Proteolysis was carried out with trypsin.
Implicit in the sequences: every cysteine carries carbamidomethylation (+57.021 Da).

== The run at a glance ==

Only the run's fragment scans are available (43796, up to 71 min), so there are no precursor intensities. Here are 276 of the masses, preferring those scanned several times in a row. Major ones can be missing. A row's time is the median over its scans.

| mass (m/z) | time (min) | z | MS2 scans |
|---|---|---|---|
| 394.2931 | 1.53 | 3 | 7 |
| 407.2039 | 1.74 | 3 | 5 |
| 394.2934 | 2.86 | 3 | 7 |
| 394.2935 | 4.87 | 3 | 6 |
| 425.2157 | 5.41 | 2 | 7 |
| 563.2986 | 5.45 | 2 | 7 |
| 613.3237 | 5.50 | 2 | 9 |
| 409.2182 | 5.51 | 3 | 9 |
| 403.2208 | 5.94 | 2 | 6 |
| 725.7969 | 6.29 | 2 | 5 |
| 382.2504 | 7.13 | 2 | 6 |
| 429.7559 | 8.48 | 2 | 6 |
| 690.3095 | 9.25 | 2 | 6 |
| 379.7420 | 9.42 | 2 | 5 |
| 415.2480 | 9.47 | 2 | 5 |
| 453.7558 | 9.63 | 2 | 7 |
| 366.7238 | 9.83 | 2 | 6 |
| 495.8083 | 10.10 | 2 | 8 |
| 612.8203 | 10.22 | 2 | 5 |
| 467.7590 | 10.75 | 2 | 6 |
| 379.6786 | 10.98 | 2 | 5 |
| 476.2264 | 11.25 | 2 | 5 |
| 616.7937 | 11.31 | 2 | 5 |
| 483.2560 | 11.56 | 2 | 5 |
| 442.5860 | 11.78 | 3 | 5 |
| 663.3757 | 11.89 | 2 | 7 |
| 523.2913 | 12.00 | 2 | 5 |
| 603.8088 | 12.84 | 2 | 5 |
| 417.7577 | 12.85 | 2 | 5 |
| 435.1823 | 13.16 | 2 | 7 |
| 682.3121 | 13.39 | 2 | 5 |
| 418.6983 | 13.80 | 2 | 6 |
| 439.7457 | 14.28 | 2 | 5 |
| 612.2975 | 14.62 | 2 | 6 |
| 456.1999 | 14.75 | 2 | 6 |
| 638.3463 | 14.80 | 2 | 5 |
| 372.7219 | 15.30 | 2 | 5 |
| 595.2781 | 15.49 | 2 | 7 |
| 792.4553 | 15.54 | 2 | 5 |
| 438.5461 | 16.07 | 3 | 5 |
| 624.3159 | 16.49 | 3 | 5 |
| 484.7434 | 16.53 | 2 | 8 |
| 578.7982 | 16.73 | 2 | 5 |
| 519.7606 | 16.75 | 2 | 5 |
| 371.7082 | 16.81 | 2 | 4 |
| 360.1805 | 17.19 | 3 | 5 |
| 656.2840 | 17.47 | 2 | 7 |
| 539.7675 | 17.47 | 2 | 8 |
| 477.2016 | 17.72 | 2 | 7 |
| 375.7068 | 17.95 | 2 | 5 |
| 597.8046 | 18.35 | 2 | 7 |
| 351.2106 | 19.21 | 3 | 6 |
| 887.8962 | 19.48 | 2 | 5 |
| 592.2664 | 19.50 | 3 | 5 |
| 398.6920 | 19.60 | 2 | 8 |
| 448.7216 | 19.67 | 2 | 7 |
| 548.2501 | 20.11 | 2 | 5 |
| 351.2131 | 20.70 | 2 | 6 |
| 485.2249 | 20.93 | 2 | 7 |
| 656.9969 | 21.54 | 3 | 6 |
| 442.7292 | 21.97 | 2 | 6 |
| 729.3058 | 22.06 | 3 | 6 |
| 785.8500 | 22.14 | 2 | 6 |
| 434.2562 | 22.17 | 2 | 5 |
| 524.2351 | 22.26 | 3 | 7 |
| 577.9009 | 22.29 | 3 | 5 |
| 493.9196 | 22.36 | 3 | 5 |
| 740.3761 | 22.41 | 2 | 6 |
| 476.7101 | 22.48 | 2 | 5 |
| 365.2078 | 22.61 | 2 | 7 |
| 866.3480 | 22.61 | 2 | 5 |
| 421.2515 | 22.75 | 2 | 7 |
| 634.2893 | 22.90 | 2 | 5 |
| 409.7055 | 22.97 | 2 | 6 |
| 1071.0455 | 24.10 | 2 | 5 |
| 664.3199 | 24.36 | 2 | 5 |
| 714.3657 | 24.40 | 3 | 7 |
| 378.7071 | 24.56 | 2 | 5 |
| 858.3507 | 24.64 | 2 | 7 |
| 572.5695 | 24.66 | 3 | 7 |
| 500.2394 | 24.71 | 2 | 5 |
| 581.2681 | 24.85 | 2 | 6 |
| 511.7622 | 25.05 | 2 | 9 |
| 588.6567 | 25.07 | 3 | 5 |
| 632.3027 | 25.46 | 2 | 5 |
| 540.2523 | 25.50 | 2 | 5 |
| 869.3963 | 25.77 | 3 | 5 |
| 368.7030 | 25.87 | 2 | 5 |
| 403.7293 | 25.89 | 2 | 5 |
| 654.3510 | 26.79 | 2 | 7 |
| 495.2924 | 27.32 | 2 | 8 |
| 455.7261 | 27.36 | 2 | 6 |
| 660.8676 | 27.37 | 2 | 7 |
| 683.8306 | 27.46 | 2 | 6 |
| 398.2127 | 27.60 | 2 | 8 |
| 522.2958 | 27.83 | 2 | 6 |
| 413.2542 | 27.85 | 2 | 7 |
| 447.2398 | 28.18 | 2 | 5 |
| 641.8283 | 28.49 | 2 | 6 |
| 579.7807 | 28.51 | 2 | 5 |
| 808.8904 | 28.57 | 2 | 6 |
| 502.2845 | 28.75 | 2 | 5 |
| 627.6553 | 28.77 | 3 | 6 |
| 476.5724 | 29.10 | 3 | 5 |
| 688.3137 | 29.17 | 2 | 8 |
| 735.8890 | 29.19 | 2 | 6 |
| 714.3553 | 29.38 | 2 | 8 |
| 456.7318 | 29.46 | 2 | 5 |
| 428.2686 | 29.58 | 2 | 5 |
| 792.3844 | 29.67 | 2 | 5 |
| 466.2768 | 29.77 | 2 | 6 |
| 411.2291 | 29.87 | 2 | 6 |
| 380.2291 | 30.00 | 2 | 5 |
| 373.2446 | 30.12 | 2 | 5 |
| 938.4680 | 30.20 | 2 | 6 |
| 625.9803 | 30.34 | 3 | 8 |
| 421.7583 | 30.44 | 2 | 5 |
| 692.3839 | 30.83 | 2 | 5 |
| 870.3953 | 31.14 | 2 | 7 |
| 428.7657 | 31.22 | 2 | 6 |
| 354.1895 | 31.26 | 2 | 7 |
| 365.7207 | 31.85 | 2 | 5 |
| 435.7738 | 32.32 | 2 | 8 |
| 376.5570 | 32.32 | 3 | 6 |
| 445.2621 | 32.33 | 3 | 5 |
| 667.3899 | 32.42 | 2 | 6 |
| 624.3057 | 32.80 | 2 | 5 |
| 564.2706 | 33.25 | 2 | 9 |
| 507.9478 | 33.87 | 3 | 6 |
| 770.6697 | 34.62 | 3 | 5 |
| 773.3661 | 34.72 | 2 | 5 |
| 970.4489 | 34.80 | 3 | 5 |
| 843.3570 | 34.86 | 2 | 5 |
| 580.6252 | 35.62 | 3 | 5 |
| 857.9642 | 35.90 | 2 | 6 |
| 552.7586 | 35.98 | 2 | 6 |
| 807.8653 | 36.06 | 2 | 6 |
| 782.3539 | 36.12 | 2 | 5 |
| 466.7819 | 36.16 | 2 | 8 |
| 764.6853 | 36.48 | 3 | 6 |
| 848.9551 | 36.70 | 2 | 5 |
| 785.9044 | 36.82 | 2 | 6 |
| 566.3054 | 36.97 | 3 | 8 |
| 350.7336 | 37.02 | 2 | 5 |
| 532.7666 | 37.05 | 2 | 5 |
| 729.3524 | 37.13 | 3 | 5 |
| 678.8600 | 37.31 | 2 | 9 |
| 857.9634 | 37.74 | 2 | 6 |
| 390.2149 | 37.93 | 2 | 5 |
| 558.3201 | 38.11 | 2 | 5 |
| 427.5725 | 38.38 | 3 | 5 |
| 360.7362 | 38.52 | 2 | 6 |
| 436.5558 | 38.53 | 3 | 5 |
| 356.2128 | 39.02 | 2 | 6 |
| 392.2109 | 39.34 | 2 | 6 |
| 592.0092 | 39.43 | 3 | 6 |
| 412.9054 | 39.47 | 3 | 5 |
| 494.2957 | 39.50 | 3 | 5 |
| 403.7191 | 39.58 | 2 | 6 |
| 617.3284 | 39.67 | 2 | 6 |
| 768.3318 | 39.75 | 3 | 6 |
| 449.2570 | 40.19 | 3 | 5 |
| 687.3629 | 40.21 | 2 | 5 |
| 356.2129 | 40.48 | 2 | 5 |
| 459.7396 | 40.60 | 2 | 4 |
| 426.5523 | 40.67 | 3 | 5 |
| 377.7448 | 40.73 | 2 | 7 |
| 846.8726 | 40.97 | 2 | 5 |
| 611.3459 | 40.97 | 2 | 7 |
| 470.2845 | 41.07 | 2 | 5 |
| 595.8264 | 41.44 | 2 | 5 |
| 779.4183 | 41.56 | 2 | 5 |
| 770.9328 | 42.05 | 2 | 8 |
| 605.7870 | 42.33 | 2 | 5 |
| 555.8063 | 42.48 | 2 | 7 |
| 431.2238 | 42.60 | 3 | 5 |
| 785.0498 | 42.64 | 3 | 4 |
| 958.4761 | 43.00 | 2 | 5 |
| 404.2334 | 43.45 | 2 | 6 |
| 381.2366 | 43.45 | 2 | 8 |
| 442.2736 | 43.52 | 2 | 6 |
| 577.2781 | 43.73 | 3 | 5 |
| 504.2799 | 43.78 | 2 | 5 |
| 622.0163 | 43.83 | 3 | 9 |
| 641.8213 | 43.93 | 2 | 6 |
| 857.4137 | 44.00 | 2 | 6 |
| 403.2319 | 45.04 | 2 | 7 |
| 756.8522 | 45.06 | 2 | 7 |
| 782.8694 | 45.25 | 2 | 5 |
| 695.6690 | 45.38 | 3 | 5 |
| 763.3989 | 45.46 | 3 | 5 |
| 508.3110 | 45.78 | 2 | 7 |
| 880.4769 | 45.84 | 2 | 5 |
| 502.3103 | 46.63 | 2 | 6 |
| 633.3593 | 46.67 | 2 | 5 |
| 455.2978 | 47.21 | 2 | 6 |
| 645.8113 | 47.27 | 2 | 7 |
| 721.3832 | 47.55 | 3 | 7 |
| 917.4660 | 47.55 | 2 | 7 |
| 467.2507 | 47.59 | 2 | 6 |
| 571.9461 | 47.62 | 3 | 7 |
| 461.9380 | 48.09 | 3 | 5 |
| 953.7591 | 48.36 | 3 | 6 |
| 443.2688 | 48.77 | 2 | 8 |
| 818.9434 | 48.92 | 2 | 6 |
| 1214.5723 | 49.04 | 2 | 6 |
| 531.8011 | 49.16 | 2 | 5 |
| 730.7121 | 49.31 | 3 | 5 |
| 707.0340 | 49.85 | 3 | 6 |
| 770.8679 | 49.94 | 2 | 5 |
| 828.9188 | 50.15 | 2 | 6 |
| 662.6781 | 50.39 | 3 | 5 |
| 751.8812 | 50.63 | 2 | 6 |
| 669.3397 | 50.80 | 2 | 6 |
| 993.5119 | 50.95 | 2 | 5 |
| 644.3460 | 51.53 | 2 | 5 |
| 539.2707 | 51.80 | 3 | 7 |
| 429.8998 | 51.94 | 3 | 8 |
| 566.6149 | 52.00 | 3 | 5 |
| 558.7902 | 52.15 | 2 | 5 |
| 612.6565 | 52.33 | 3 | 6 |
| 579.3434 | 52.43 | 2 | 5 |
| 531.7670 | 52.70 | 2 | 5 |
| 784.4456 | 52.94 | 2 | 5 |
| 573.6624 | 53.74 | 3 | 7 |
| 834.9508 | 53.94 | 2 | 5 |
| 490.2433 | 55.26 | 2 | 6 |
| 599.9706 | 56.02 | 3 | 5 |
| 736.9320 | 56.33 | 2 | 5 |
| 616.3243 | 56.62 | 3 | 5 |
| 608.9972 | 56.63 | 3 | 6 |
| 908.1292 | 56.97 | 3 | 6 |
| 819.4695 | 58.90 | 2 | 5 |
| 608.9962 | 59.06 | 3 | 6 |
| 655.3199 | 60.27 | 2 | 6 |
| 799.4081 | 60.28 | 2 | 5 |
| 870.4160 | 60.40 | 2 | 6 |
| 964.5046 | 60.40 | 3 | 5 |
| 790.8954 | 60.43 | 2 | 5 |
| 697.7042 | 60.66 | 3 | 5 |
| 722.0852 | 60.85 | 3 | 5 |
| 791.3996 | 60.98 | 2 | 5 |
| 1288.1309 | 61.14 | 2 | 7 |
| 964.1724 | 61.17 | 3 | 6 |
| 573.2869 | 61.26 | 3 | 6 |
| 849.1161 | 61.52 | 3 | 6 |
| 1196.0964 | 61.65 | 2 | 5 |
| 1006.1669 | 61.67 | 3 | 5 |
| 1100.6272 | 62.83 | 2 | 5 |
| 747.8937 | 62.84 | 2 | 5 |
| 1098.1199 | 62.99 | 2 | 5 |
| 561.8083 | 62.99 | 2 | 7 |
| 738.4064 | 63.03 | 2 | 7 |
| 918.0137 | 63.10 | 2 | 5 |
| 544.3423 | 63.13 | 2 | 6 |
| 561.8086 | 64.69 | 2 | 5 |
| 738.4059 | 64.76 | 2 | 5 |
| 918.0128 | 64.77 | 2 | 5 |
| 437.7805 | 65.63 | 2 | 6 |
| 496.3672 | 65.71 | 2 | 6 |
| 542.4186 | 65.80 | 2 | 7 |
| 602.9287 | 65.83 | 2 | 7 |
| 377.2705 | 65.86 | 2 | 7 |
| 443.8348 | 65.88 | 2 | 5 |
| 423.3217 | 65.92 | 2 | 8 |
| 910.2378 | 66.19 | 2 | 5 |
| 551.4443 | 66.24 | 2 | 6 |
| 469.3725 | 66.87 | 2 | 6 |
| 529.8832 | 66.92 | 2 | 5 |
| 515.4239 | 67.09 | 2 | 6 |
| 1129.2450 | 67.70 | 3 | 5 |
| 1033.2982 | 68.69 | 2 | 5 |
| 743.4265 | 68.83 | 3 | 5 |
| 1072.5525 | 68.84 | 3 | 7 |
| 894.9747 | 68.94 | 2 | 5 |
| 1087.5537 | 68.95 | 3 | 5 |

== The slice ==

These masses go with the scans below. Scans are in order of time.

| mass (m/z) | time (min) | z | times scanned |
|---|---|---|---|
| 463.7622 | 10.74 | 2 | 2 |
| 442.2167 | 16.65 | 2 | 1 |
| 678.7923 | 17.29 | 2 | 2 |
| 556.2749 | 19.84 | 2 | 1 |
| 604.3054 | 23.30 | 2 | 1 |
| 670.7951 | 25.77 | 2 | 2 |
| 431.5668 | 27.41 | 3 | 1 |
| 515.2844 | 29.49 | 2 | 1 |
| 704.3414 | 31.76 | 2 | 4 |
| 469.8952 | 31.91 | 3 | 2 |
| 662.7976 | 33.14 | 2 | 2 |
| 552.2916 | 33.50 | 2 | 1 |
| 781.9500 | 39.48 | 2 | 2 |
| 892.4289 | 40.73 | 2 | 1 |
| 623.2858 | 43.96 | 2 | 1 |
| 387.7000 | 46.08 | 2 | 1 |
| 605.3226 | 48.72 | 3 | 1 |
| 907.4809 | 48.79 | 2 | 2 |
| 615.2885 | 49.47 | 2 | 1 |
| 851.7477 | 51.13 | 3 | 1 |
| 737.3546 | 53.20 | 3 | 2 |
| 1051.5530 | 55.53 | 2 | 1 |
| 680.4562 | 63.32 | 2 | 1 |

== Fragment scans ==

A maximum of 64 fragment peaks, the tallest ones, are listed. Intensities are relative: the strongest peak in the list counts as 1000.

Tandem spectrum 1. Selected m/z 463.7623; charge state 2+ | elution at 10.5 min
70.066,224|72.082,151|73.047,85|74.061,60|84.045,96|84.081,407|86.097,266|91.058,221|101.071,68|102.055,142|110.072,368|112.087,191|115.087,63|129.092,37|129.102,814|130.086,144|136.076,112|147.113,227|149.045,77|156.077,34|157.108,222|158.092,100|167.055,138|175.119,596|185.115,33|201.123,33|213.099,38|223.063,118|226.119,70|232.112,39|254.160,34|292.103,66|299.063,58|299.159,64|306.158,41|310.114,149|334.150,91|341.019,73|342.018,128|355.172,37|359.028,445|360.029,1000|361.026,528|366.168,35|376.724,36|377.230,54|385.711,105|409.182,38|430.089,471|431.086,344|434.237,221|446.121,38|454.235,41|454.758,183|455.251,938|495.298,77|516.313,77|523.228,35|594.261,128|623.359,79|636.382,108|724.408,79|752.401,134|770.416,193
Leading candidate: RPQIQER - fairly confident
Peak identities: 175.119 [y1], 770.416 [y6], 385.711 [y6^2], 254.160 [b2], 495.298 [b4], 623.359 [b5], 752.401 [b6], 157.108 [y1-18], 158.092 [y1-17], 724.408 [a6], 454.758 [prec-18^2], 455.251 [prec-17^2], 70.066 [imm. P], 84.045 [imm. E-18], 86.097 [imm. L/I], 101.071 [imm. Q], 102.055 [imm. E], 112.087 [imm. R-17]

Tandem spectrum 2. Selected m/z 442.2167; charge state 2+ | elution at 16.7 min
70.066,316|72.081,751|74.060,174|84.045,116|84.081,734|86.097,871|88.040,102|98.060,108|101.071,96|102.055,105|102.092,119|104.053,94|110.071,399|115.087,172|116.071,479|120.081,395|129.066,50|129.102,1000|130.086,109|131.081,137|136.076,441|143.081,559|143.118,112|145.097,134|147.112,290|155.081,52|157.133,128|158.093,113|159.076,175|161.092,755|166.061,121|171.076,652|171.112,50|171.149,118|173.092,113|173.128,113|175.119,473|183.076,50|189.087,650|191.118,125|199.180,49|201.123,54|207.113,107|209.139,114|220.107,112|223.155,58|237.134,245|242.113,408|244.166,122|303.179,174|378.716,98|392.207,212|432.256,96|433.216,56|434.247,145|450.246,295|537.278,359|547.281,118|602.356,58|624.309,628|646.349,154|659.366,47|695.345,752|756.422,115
Leading candidate: STASSFGAR - confident
Peak identities: 175.119 [y1], 303.179 [y3], 450.246 [y4], 537.278 [y5], 624.309 [y6], 695.345 [y7], 189.087 [b2], 158.093 [y1-17], 171.076 [b2-18], 242.113 [b3-18], 161.092 [a2], 433.216 [prec-18^2], 74.060 [imm. T], 120.081 [imm. F]

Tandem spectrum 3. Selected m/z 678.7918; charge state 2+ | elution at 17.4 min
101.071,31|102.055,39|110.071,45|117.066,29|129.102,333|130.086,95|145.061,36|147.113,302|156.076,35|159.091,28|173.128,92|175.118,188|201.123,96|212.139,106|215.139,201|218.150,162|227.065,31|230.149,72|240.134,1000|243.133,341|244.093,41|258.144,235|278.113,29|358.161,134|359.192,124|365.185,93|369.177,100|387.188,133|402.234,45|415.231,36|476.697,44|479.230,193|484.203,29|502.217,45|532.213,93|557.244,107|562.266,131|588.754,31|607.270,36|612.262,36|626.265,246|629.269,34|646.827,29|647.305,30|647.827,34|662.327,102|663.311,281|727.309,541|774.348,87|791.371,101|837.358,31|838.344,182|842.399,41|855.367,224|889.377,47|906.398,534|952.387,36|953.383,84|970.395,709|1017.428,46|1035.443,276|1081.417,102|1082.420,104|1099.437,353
Leading candidate: GSLEDQTM(ox)NM(ox)AK - confident
Peak identities: 147.113 [y1], 218.150 [y2], 365.185 [y3], 479.230 [y4], 626.265 [y5], 727.309 [y6], 855.367 [y7], 970.395 [y8], 1099.437 [y9], 145.061 [b2], 258.144 [b3], 387.188 [b4], 502.217 [b5], 129.102 [y1-18], 130.086 [y1-17], 201.123 [y2-17], 415.231 [y4-64], 562.266 [y5-64], 663.311 [y6-64], 791.371 [y7-64], 837.358 [y7-18], 838.344 [y7-17], 906.398 [y8-64], 952.387 [y8-18], 953.383 [y8-17], 476.697 [y8-18^2], 1035.443 [y9-64], 1081.417 [y9-18], 1082.420 [y9-17], 240.134 [b3-18], 369.177 [b4-18], 484.203 [b5-18], 612.262 [b6-18], 117.066 [a2], 230.149 [a3], 359.192 [a4], 215.139 [int. LE-28], 243.133 [int. LE], 244.093 [int. DQ], 358.161 [int. LED], 101.071 [imm. Q], 102.055 [imm. E]

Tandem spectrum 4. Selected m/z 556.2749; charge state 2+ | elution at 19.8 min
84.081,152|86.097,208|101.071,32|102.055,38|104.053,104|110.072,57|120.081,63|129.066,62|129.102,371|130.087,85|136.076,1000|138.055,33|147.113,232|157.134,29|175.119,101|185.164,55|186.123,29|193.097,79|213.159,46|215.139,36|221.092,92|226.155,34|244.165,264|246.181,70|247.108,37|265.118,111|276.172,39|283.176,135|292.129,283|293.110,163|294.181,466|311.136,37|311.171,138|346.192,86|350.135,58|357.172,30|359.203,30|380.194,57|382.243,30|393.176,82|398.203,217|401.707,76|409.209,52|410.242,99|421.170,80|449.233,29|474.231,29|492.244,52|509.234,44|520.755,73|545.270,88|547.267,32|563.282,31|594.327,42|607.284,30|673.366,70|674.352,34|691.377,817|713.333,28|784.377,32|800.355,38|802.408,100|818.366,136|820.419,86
Leading candidate: AGYEPGKDFK - confident
Peak identities: 147.113 [y1], 294.181 [y2], 409.209 [y3], 594.327 [y5], 691.377 [y6], 346.192 [y6^2], 820.419 [y7], 492.244 [y8^2], 520.755 [y9^2], 129.066 [b2], 292.129 [b3], 421.170 [b4], 818.366 [b8], 129.102 [y1-18], 130.087 [y1-17], 276.172 [y2-18], 673.366 [y6-18], 674.352 [y6-17], 802.408 [y7-18], 401.707 [y7-18^2], 800.355 [b8-18], 101.071 [a2], 393.176 [a4], 547.267 [prec-18^2], 186.123 [int. GK], 193.097 [int. GY-28], 221.092 [int. GY], 265.118 [int. YE-28], 283.176 [int. PGK], 293.110 [int. YE], 350.135 [int. GYE], 398.203 [int. PGKD], 545.270 [int. PGKDF], 84.081 [imm. K-17], 102.055 [imm. E], 120.081 [imm. F], 136.076 [imm. Y]

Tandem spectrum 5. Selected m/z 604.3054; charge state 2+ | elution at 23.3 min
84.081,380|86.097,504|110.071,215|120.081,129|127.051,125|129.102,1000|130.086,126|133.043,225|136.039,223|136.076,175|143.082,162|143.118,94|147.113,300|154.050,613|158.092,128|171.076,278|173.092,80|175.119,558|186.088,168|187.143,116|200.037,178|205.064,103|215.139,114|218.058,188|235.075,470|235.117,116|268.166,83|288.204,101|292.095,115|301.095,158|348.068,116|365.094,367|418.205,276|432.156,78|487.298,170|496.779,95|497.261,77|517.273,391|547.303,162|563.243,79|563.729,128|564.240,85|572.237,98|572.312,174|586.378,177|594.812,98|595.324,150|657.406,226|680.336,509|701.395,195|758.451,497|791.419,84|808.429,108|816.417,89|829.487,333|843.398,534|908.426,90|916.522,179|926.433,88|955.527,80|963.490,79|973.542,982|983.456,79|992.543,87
Leading candidate: SM(ox)GSATAVNVVR - fairly confident
Peak identities: 175.119 [y1], 487.298 [y4], 657.406 [y6], 758.451 [y7], 829.487 [y8], 916.522 [y9], 973.542 [y10], 235.075 [b2], 292.095 [b3], 158.092 [y1-17], 955.527 [y10-18], 171.076 [b2-64], 432.156 [b5-18], 572.312 [prec-64^2]
Probably mixed in: CGM(ox)YYVNER/2 at m/z 604.25, with 218.058 [b2], 365.094 [b3], 418.205 [y3], 517.273 [y4], 680.336 [y5], 843.398 [y6]

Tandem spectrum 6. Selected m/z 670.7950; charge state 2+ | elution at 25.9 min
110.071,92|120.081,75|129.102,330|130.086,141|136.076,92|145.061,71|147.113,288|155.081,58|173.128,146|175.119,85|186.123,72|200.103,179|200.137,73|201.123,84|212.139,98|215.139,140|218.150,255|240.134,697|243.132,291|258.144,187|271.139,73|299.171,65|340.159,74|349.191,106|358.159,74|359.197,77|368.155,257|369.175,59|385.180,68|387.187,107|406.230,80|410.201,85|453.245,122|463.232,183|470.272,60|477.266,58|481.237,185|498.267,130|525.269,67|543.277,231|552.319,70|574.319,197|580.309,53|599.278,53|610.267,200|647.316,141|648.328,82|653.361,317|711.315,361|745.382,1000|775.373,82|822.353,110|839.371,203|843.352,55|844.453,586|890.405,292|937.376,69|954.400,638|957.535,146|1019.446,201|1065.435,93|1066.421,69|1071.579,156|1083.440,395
Relative to scan 3, the neutral mass is about 15.99 Da lighter. Shared peaks include that scan's b2, b3, b4, y1 and y2. Shifted by that mass: scan 3's y3 to 349.191, y4 to 463.232, y5 to 610.267, y6 to 711.315, y7 to 839.371.
Leading candidate: GSLEDQTM(ox)NMAK - confident
Peak identities: 147.113 [y1], 218.150 [y2], 349.191 [y3], 463.232 [y4], 610.267 [y5], 711.315 [y6], 839.371 [y7], 954.400 [y8], 1083.440 [y9], 145.061 [b2], 258.144 [b3], 387.187 [b4], 129.102 [y1-18], 130.086 [y1-17], 200.137 [y2-18], 201.123 [y2-17], 647.316 [y6-64], 775.373 [y7-64], 822.353 [y7-17], 890.405 [y8-64], 937.376 [y8-17], 1019.446 [y9-64], 1065.435 [y9-18], 1066.421 [y9-17], 240.134 [b3-18], 369.175 [b4-18], 358.159 [int. LED]
Probably mixed in: AGAANIVPNSTGAAK/2 at m/z 671.36, with 200.103 [b3], 271.139 [b4], 385.180 [b5], 498.267 [b6], 648.328 [y7], 745.382 [y8], 844.453 [y9], 957.535 [y10], 1071.579 [y11]

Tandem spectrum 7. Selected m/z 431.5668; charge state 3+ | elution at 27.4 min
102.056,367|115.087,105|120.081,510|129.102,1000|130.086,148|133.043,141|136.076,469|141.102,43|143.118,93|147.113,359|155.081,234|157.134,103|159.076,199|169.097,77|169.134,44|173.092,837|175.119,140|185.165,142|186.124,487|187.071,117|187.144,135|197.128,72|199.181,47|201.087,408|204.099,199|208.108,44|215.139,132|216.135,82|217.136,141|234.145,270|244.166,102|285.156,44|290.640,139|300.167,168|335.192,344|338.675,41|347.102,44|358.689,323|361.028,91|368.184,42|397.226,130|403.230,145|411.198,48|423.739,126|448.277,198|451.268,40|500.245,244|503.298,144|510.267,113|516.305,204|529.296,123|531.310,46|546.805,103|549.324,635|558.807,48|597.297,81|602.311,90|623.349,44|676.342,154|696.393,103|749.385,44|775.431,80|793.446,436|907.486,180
Leading candidate: AEGKNPFTLTSK - confident
Peak identities: 147.113 [y1], 234.145 [y2], 335.192 [y3], 448.277 [y4], 549.324 [y5], 696.393 [y6], 793.446 [y7], 397.226 [y7^2], 907.486 [y8], 546.805 [y10^2], 201.087 [b2], 500.245 [b5], 597.297 [b6], 129.102 [y1-18], 130.086 [y1-17], 216.135 [y2-18], 531.310 [y5-18], 775.431 [y7-18], 290.640 [b6-17^2], 173.092 [a2], 159.076 [int. EG-28], 186.124 [int. GK], 187.071 [int. EG], 187.144 [int. TL-28], 197.128 [int. TL-18], 215.139 [int. TL], 300.167 [int. GKN], 102.056 [imm. E], 120.081 [imm. F]

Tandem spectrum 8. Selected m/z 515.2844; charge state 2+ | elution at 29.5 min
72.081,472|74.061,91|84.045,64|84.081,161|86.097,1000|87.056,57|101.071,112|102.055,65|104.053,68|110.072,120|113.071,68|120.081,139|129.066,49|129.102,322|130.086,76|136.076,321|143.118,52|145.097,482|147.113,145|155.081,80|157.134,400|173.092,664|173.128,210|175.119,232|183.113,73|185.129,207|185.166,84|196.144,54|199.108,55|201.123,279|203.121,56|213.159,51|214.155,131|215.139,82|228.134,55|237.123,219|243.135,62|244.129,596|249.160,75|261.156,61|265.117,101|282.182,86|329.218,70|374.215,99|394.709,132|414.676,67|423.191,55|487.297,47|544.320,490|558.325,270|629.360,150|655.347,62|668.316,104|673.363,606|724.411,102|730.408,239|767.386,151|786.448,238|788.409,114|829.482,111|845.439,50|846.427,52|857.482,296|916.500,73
Leading candidate: TAAIEGLAQR - fairly confident
Peak identities: 175.119 [y1], 374.215 [y3], 487.297 [y4], 544.320 [y5], 673.363 [y6], 786.448 [y7], 857.482 [y8], 173.092 [b2], 244.129 [b3], 655.347 [y6-18], 155.081 [b2-18], 74.061 [a1], 145.097 [a2], 157.134 [int. AI-28], 185.129 [int. AI], 215.139 [int. IE-28], 243.135 [int. IE], 84.045 [imm. E-18], 86.097 [imm. L/I], 101.071 [imm. Q], 102.055 [imm. E]

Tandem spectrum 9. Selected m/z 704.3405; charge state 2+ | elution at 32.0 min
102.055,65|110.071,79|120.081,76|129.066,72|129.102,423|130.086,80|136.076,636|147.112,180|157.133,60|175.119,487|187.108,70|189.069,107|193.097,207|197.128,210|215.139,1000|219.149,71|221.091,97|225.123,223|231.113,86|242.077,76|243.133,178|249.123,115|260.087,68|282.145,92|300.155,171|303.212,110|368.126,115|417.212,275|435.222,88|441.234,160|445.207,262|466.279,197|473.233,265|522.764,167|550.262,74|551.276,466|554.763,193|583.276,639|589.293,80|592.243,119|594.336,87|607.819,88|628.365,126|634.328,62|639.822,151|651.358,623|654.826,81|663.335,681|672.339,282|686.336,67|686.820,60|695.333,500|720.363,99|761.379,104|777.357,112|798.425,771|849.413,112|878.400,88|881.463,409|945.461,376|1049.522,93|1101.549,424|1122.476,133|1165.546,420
Leading candidate: EIGYMYGQYKR - confident
Peak identities: 175.119 [y1], 303.212 [y2], 466.279 [y3], 594.336 [y4], 651.358 [y5], 945.461 [y7], 473.233 [y7^2], 554.763 [y8^2], 1165.546 [y9], 583.276 [y9^2], 639.822 [y10^2], 243.133 [b2], 300.155 [b3], 634.328 [y5-17], 225.123 [b2-18], 282.145 [b3-18], 445.207 [b4-18], 102.055 [a1], 215.139 [a2], 695.333 [prec-18^2], 193.097 [int. GY-28], 221.091 [int. GY], 136.076 [imm. Y]

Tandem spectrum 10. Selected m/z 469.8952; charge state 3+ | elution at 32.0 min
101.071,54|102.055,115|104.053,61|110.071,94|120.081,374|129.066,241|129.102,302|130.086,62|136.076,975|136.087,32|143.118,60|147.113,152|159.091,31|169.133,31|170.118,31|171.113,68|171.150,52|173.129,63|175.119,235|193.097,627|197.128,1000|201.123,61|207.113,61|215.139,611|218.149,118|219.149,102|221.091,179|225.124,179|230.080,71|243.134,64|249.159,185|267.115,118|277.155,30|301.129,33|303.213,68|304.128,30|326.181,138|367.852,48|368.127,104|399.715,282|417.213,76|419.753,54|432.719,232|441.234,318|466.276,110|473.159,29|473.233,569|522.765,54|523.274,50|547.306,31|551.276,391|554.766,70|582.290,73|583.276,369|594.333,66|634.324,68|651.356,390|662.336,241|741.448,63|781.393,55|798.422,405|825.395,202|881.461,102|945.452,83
Same neutral mass as scan 9, in a different charge state and at about the same time. Shared peaks include that scan's y2, y3, y4, y5, y7, y7^2, y8^2 and y9^2.
Leading candidate: EIGYMYGQYKR - confident
Peak identities: 175.119 [y1], 303.213 [y2], 466.276 [y3], 594.333 [y4], 651.356 [y5], 326.181 [y5^2], 945.452 [y7], 473.233 [y7^2], 554.766 [y8^2], 583.276 [y9^2], 243.134 [b2], 634.324 [y5-17], 225.124 [b2-18], 102.055 [a1], 215.139 [a2], 101.071 [imm. Q], 104.053 [imm. M], 136.076 [imm. Y]

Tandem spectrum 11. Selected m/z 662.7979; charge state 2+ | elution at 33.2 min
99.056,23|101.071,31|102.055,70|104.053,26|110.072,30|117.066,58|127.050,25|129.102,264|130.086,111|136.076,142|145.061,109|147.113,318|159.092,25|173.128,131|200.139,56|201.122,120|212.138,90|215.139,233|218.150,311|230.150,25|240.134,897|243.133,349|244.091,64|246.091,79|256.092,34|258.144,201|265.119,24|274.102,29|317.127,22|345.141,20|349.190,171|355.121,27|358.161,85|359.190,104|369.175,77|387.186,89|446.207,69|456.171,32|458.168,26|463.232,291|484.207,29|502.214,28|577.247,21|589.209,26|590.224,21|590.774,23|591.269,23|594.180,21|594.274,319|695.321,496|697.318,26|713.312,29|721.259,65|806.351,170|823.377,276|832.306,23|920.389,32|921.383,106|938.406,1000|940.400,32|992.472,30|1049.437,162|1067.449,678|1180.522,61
Against scan 6, this peptide measures about 15.99 Da lighter. Recurring here: that scan's b2, b3, b4, y1, y2, y3 and y4. Shifted by that mass: that scan's y5 to 594.274, y6 to 695.321, y7 to 823.377, y8 to 938.406, y9 to 1067.449.
Leading candidate: GSLEDQTMNMAK - confident
Peak identities: 147.113 [y1], 218.150 [y2], 349.190 [y3], 463.232 [y4], 594.274 [y5], 695.321 [y6], 823.377 [y7], 938.406 [y8], 1067.449 [y9], 1180.522 [y10], 590.774 [y10^2], 145.061 [b2], 258.144 [b3], 387.186 [b4], 502.214 [b5], 129.102 [y1-18], 130.086 [y1-17], 200.139 [y2-18], 201.122 [y2-17], 446.207 [y4-17], 577.247 [y5-17], 806.351 [y7-17], 920.389 [y8-18], 921.383 [y8-17], 1049.437 [y9-18], 127.050 [b2-18], 240.134 [b3-18], 369.175 [b4-18], 484.207 [b5-18], 713.312 [b7-18], 117.066 [a2], 230.150 [a3], 359.190 [a4], 215.139 [int. LE-28], 243.133 [int. LE], 244.091 [int. DQ], 246.091 [int. MN], 317.127 [int. NMA], 345.141 [int. DQT], 358.161 [int. LED], 101.071 [imm. Q], 102.055 [imm. E], 104.053 [imm. M]

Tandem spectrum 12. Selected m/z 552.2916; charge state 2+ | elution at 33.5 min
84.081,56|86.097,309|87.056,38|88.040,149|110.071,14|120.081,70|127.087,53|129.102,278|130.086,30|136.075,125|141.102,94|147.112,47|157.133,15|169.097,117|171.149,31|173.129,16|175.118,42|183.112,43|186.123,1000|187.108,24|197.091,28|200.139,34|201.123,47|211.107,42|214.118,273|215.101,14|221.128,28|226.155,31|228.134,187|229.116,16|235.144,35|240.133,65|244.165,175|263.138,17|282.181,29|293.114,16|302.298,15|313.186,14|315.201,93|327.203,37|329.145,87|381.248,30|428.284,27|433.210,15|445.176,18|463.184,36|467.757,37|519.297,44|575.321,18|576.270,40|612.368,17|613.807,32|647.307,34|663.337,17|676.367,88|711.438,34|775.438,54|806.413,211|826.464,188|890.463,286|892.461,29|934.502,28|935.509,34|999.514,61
Leading candidate: NVDVTM(ox)IAPK - confident
Peak identities: 147.112 [y1], 244.165 [y2], 315.201 [y3], 428.284 [y4], 575.321 [y5], 676.367 [y6], 775.438 [y7], 890.463 [y8], 214.118 [b2], 329.145 [b3], 129.102 [y1-18], 130.086 [y1-17], 226.155 [y2-18], 612.368 [y6-64], 711.438 [y7-64], 826.464 [y8-64], 197.091 [b2-17], 87.056 [a1], 186.123 [a2], 141.102 [int. AP-28], 169.097 [int. AP], 173.129 [int. VT-28], 183.112 [int. VT-18], 187.108 [int. VD-28], 201.123 [int. VT], 215.101 [int. VD], 282.181 [int. IAP], 433.210 [int. TM(ox)IA], 463.184 [int. DVTM(ox)], 84.081 [imm. K-17], 86.097 [imm. L/I], 88.040 [imm. D]

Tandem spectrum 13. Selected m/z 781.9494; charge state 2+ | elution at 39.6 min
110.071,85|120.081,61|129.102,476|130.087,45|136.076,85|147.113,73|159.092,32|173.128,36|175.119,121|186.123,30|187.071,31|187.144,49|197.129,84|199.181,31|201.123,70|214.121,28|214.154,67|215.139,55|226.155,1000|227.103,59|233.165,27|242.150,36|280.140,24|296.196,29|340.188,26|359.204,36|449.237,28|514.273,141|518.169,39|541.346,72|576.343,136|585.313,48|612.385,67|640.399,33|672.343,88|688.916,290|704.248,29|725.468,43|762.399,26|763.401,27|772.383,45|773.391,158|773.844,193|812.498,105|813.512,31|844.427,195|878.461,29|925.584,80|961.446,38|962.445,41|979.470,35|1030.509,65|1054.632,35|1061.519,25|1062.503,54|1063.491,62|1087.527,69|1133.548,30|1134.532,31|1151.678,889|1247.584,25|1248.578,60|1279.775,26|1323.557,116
Leading candidate: GEPKPELSLAPVAVR - confident
Peak identities: 175.119 [y1], 541.346 [y5], 612.385 [y6], 725.468 [y7], 812.498 [y8], 925.584 [y9], 1054.632 [y10], 1151.678 [y11], 576.343 [y11^2], 1279.775 [y12], 688.916 [y13^2], 187.071 [b2], 340.188 [int. PEL]

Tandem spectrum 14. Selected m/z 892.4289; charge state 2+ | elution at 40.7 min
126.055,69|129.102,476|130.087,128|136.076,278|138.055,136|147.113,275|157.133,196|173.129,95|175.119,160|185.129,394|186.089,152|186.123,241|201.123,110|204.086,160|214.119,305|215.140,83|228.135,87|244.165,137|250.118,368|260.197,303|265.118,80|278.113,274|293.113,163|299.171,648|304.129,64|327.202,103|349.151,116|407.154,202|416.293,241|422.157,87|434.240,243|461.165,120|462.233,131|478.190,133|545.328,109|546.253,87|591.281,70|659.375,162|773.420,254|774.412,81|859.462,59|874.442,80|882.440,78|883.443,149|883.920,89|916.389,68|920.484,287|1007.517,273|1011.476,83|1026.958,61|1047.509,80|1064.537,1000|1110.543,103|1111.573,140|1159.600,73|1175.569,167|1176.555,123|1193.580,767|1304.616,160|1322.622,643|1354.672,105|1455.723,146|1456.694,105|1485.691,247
Leading candidate: IANYEEGSFNNEGVLK - confident
Peak identities: 147.113 [y1], 260.197 [y2], 545.328 [y5], 659.375 [y6], 773.420 [y7], 920.484 [y8], 1007.517 [y9], 1064.537 [y10], 1193.580 [y11], 1322.622 [y12], 1485.691 [y13], 185.129 [b2], 299.171 [b3], 462.233 [b4], 591.281 [b5], 129.102 [y1-18], 130.087 [y1-17], 1047.509 [y10-17], 1175.569 [y11-18], 1176.555 [y11-17], 1304.616 [y12-18], 157.133 [a2], 434.240 [a4], 883.920 [prec-17^2], 186.089 [int. AN], 250.118 [int. NY-28], 265.118 [int. YE-28], 278.113 [int. NY], 293.113 [int. YE], 349.151 [int. ANY], 407.154 [int. NYE], 422.157 [int. YEE], 478.190 [int. ANYE], 136.076 [imm. Y]

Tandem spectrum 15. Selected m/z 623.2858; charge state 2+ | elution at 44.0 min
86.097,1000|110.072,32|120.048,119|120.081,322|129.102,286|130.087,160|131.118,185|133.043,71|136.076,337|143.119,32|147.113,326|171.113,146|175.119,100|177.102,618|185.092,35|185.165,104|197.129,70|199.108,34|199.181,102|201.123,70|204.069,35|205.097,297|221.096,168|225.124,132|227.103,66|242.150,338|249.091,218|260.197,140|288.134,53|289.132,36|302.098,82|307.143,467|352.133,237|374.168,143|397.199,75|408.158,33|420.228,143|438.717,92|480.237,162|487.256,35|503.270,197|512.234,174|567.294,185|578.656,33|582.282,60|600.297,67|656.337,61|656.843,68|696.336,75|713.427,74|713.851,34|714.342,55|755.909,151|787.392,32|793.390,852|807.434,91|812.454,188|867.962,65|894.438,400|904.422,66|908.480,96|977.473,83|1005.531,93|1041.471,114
Leading candidate: GFM(ox)TPEFICK - confident
Peak identities: 147.113 [y1], 307.143 [y2], 420.228 [y3], 567.294 [y4], 696.336 [y5], 793.390 [y6], 397.199 [y6^2], 894.438 [y7], 1041.471 [y8], 205.097 [b2], 352.133 [b3], 129.102 [y1-18], 130.087 [y1-17], 289.132 [y2-18], 438.717 [y7-18^2], 977.473 [y8-64], 512.234 [y8-18^2], 288.134 [b3-64], 177.102 [a2], 171.113 [int. TP-28], 199.108 [int. TP], 221.096 [int. M(ox)T-28], 227.103 [int. PE], 249.091 [int. M(ox)T], 374.168 [int. PEF], 487.256 [int. PEFI], 86.097 [imm. L/I], 120.081 [imm. F], 133.043 [imm. C(cam)]

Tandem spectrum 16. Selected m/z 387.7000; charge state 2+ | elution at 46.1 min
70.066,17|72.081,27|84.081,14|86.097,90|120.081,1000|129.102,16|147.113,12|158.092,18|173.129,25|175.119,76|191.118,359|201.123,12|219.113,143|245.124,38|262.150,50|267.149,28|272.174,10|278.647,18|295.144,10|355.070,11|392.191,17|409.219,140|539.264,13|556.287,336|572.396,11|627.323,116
Leading candidate: unassigned

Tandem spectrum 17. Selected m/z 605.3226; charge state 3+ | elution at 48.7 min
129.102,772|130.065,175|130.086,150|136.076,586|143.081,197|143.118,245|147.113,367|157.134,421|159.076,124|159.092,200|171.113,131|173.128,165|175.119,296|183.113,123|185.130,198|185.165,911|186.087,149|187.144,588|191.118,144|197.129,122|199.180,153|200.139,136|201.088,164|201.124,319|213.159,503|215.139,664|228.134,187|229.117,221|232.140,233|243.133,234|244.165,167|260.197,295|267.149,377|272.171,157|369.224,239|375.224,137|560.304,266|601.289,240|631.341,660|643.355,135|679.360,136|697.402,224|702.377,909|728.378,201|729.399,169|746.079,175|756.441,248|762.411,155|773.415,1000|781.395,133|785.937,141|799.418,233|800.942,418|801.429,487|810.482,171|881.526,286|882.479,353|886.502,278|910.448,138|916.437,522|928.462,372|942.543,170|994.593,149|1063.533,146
Leading candidate: IVVETADAEIAAANADIK - confident
Peak identities: 147.113 [y1], 260.197 [y2], 375.224 [y3], 560.304 [y5], 631.341 [y6], 702.377 [y7], 773.415 [y8], 886.502 [y9], 213.159 [b2], 728.378 [b7], 799.418 [b8], 928.462 [b9], 129.102 [y1-18], 130.086 [y1-17], 910.448 [b9-18], 185.165 [a2]

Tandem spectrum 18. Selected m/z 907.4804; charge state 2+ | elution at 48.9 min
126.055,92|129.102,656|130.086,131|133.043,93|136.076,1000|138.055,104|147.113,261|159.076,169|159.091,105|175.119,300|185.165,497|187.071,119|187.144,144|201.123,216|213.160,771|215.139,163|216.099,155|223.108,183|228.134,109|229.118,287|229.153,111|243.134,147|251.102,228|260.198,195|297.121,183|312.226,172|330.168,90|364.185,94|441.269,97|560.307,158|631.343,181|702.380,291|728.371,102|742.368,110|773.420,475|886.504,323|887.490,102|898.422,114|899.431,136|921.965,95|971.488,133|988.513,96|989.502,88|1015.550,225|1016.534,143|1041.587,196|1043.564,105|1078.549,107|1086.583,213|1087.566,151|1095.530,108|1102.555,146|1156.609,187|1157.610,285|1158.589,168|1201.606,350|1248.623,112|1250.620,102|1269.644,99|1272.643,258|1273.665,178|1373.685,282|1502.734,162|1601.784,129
Same neutral mass as scan 17, at another charge and at about the same time. The peaks in common include that scan's b7, y1, y2, y5, y6, y7, y8 and y9.
Leading candidate: IVVETADAEIAAANADIK - confident
Peak identities: 147.113 [y1], 260.198 [y2], 560.307 [y5], 631.343 [y6], 702.380 [y7], 773.420 [y8], 886.504 [y9], 1015.550 [y10], 1086.583 [y11], 1201.606 [y12], 1272.643 [y13], 1373.685 [y14], 1502.734 [y15], 1601.784 [y16], 213.160 [b2], 312.226 [b3], 441.269 [b4], 728.371 [b7], 129.102 [y1-18], 130.086 [y1-17], 185.165 [a2], 159.076 [int. AD-28], 187.071 [int. AD], 201.123 [int. VE-28], 215.139 [int. EI-28], 229.118 [int. VE], 243.134 [int. EI], 330.168 [int. VET]

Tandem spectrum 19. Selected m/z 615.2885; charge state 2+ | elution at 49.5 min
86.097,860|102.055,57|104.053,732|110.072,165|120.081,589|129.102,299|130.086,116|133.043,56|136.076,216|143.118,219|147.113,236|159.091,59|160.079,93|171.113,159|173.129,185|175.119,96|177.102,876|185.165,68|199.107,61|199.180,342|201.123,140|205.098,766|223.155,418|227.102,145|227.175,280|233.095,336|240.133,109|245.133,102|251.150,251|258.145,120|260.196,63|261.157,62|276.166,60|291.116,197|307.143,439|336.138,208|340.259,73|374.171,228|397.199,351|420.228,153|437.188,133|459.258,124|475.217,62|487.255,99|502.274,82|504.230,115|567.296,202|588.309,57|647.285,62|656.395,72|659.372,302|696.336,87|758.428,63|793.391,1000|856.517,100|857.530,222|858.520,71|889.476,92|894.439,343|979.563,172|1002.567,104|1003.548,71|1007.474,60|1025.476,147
Relative to scan 15, this peptide measures about 15.99 Da lighter. Recurring here: scan 15's y1, y2, y3, y4, y5, y6, y6^2 and y7. Shifted by that mass: scan 15's b3 to 336.138, y8 to 1025.476.
Leading candidate: GFMTPEFICK - confident
Peak identities: 147.113 [y1], 307.143 [y2], 420.228 [y3], 567.296 [y4], 696.336 [y5], 793.391 [y6], 397.199 [y6^2], 894.439 [y7], 1025.476 [y8], 205.098 [b2], 336.138 [b3], 437.188 [b4], 129.102 [y1-18], 130.086 [y1-17], 1007.474 [y8-18], 177.102 [a2], 171.113 [int. TP-28], 199.107 [int. TP], 227.102 [int. PE], 233.095 [int. MT], 374.171 [int. PEF], 475.217 [int. TPEF], 487.255 [int. PEFI], 647.285 [int. PEFIC], 86.097 [imm. L/I], 102.055 [imm. E], 104.053 [imm. M], 120.081 [imm. F], 133.043 [imm. C(cam)]

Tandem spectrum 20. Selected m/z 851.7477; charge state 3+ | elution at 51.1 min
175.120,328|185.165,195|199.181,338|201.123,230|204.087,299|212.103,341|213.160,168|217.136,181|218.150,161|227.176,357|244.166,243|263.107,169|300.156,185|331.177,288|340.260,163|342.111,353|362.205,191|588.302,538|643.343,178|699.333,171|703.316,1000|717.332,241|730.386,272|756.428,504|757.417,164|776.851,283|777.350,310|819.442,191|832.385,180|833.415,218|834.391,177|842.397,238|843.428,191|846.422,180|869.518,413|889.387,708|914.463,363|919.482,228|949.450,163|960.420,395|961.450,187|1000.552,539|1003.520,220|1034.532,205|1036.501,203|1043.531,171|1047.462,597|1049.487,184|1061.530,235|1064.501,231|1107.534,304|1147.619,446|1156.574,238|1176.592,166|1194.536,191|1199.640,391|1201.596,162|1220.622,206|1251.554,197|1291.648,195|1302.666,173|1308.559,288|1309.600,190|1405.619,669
Leading candidate: AIDKSQIIMFPGGFSAGDEPEGSAK at M+1 - confident
Peak identities: 218.150 [y2], 362.205 [y4], 588.302 [y6], 717.332 [y7], 889.387 [y9], 960.420 [y10], 1047.462 [y11], 1194.536 [y12], 1251.554 [y13], 1308.559 [y14], 1405.619 [y15], 703.316 [y15^2], 776.851 [y16^2], 300.156 [b3], 643.343 [b6], 756.428 [b7], 869.518 [b8], 1000.552 [b9], 1147.619 [b10], 201.123 [y2-17], 699.333 [y7-18], 199.181 [int. II-28], 212.103 [int. PGG], 227.176 [int. II], 777.350 [y16^2 13C]

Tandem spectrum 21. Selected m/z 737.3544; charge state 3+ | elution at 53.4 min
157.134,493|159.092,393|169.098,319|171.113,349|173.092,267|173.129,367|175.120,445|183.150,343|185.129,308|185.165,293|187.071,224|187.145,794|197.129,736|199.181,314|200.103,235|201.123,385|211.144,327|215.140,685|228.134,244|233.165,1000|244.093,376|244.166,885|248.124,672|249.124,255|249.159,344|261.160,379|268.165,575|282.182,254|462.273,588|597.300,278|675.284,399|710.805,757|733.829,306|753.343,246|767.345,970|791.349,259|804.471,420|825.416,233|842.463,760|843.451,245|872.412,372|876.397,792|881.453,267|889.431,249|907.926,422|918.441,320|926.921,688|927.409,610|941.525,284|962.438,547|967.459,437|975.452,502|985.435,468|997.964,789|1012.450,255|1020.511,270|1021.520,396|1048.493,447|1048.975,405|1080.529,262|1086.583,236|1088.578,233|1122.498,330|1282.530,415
Leading candidate: ITAATGLDALCHCVEAYTSR at M+1 - confident
Peak identities: 175.120 [y1], 597.300 [y5], 825.416 [y7], 985.435 [y8], 1122.498 [y9], 1282.530 [y10], 733.829 [y12^2], 791.349 [y13^2], 876.397 [y15^2], 926.921 [y16^2], 962.438 [y17^2], 997.964 [y18^2], 1048.493 [y19^2], 215.140 [b2], 197.129 [b2-18], 268.165 [b3-18], 187.145 [a2]

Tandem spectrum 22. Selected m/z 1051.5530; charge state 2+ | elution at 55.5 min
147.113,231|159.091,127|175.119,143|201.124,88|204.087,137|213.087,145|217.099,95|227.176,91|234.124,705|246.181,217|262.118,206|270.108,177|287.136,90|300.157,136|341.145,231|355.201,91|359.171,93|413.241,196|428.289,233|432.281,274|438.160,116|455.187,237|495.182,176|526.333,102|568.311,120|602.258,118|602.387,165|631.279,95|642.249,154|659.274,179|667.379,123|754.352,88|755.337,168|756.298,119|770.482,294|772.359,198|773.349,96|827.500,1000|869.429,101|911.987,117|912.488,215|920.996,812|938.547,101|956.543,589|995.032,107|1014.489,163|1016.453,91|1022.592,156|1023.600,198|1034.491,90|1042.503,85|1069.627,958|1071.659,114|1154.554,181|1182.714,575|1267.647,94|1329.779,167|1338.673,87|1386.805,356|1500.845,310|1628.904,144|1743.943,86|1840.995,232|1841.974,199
Leading candidate: NFPDGANGFILEGPAGLSVVK - confident
Peak identities: 147.113 [y1], 246.181 [y2], 432.281 [y4], 602.387 [y6], 770.482 [y8], 827.500 [y9], 956.543 [y10], 1069.627 [y11], 1182.714 [y12], 1329.779 [y13], 1386.805 [y14], 1500.845 [y15], 1628.904 [y17], 1743.943 [y18], 1840.995 [y19], 920.996 [y19^2], 262.118 [b2], 359.171 [b3], 602.258 [b6], 911.987 [y19-18^2], 912.488 [y19-17^2], 756.298 [b8-17], 1016.453 [b10-17], 234.124 [a2], 201.124 [int. LS], 213.087 [int. PD], 227.176 [int. IL], 270.108 [int. PDG], 300.157 [int. LEG], 341.145 [int. PDGA], 413.241 [int. ILEG], 455.187 [int. PDGAN]

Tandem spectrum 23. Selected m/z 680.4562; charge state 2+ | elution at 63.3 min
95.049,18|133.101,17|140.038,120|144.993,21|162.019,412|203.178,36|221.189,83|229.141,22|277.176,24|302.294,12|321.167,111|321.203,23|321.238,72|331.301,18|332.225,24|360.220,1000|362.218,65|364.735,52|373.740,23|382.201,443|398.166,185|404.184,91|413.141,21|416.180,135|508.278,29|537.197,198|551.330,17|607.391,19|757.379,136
Leading candidate: no confident match

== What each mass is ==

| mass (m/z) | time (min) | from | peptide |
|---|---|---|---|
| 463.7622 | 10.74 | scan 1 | RPQIQER |
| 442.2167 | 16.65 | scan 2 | STASSFGAR |
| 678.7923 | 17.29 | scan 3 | GSLEDQTM(ox)NM(ox)AK |
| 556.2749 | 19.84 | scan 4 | AGYEPGKDFK |
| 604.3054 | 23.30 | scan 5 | SM(ox)GSATAVNVVR |
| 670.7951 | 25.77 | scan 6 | GSLEDQTM(ox)NMAK |
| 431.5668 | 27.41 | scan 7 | AEGKNPFTLTSK |
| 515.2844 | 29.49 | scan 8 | TAAIEGLAQR |
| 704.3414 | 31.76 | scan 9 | EIGYMYGQYKR |
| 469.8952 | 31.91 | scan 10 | EIGYMYGQYKR |
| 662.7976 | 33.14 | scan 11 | GSLEDQTMNMAK |
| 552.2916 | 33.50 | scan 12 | NVDVTM(ox)IAPK |
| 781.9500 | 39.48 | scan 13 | GEPKPELSLAPVAVR |
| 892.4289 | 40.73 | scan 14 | IANYEEGSFNNEGVLK |
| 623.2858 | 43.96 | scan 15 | GFM(ox)TPEFICK |
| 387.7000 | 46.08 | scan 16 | unassigned |
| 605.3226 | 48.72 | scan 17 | IVVETADAEIAAANADIK |
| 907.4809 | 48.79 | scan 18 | IVVETADAEIAAANADIK |
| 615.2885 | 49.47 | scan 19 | GFMTPEFICK |
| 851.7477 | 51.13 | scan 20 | AIDKSQIIMFPGGFSAGDEPEGSAK at M+1 |
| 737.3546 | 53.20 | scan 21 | ITAATGLDALCHCVEAYTSR at M+1 |
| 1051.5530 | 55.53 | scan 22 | NFPDGANGFILEGPAGLSVVK |
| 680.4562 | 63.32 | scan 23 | unassigned |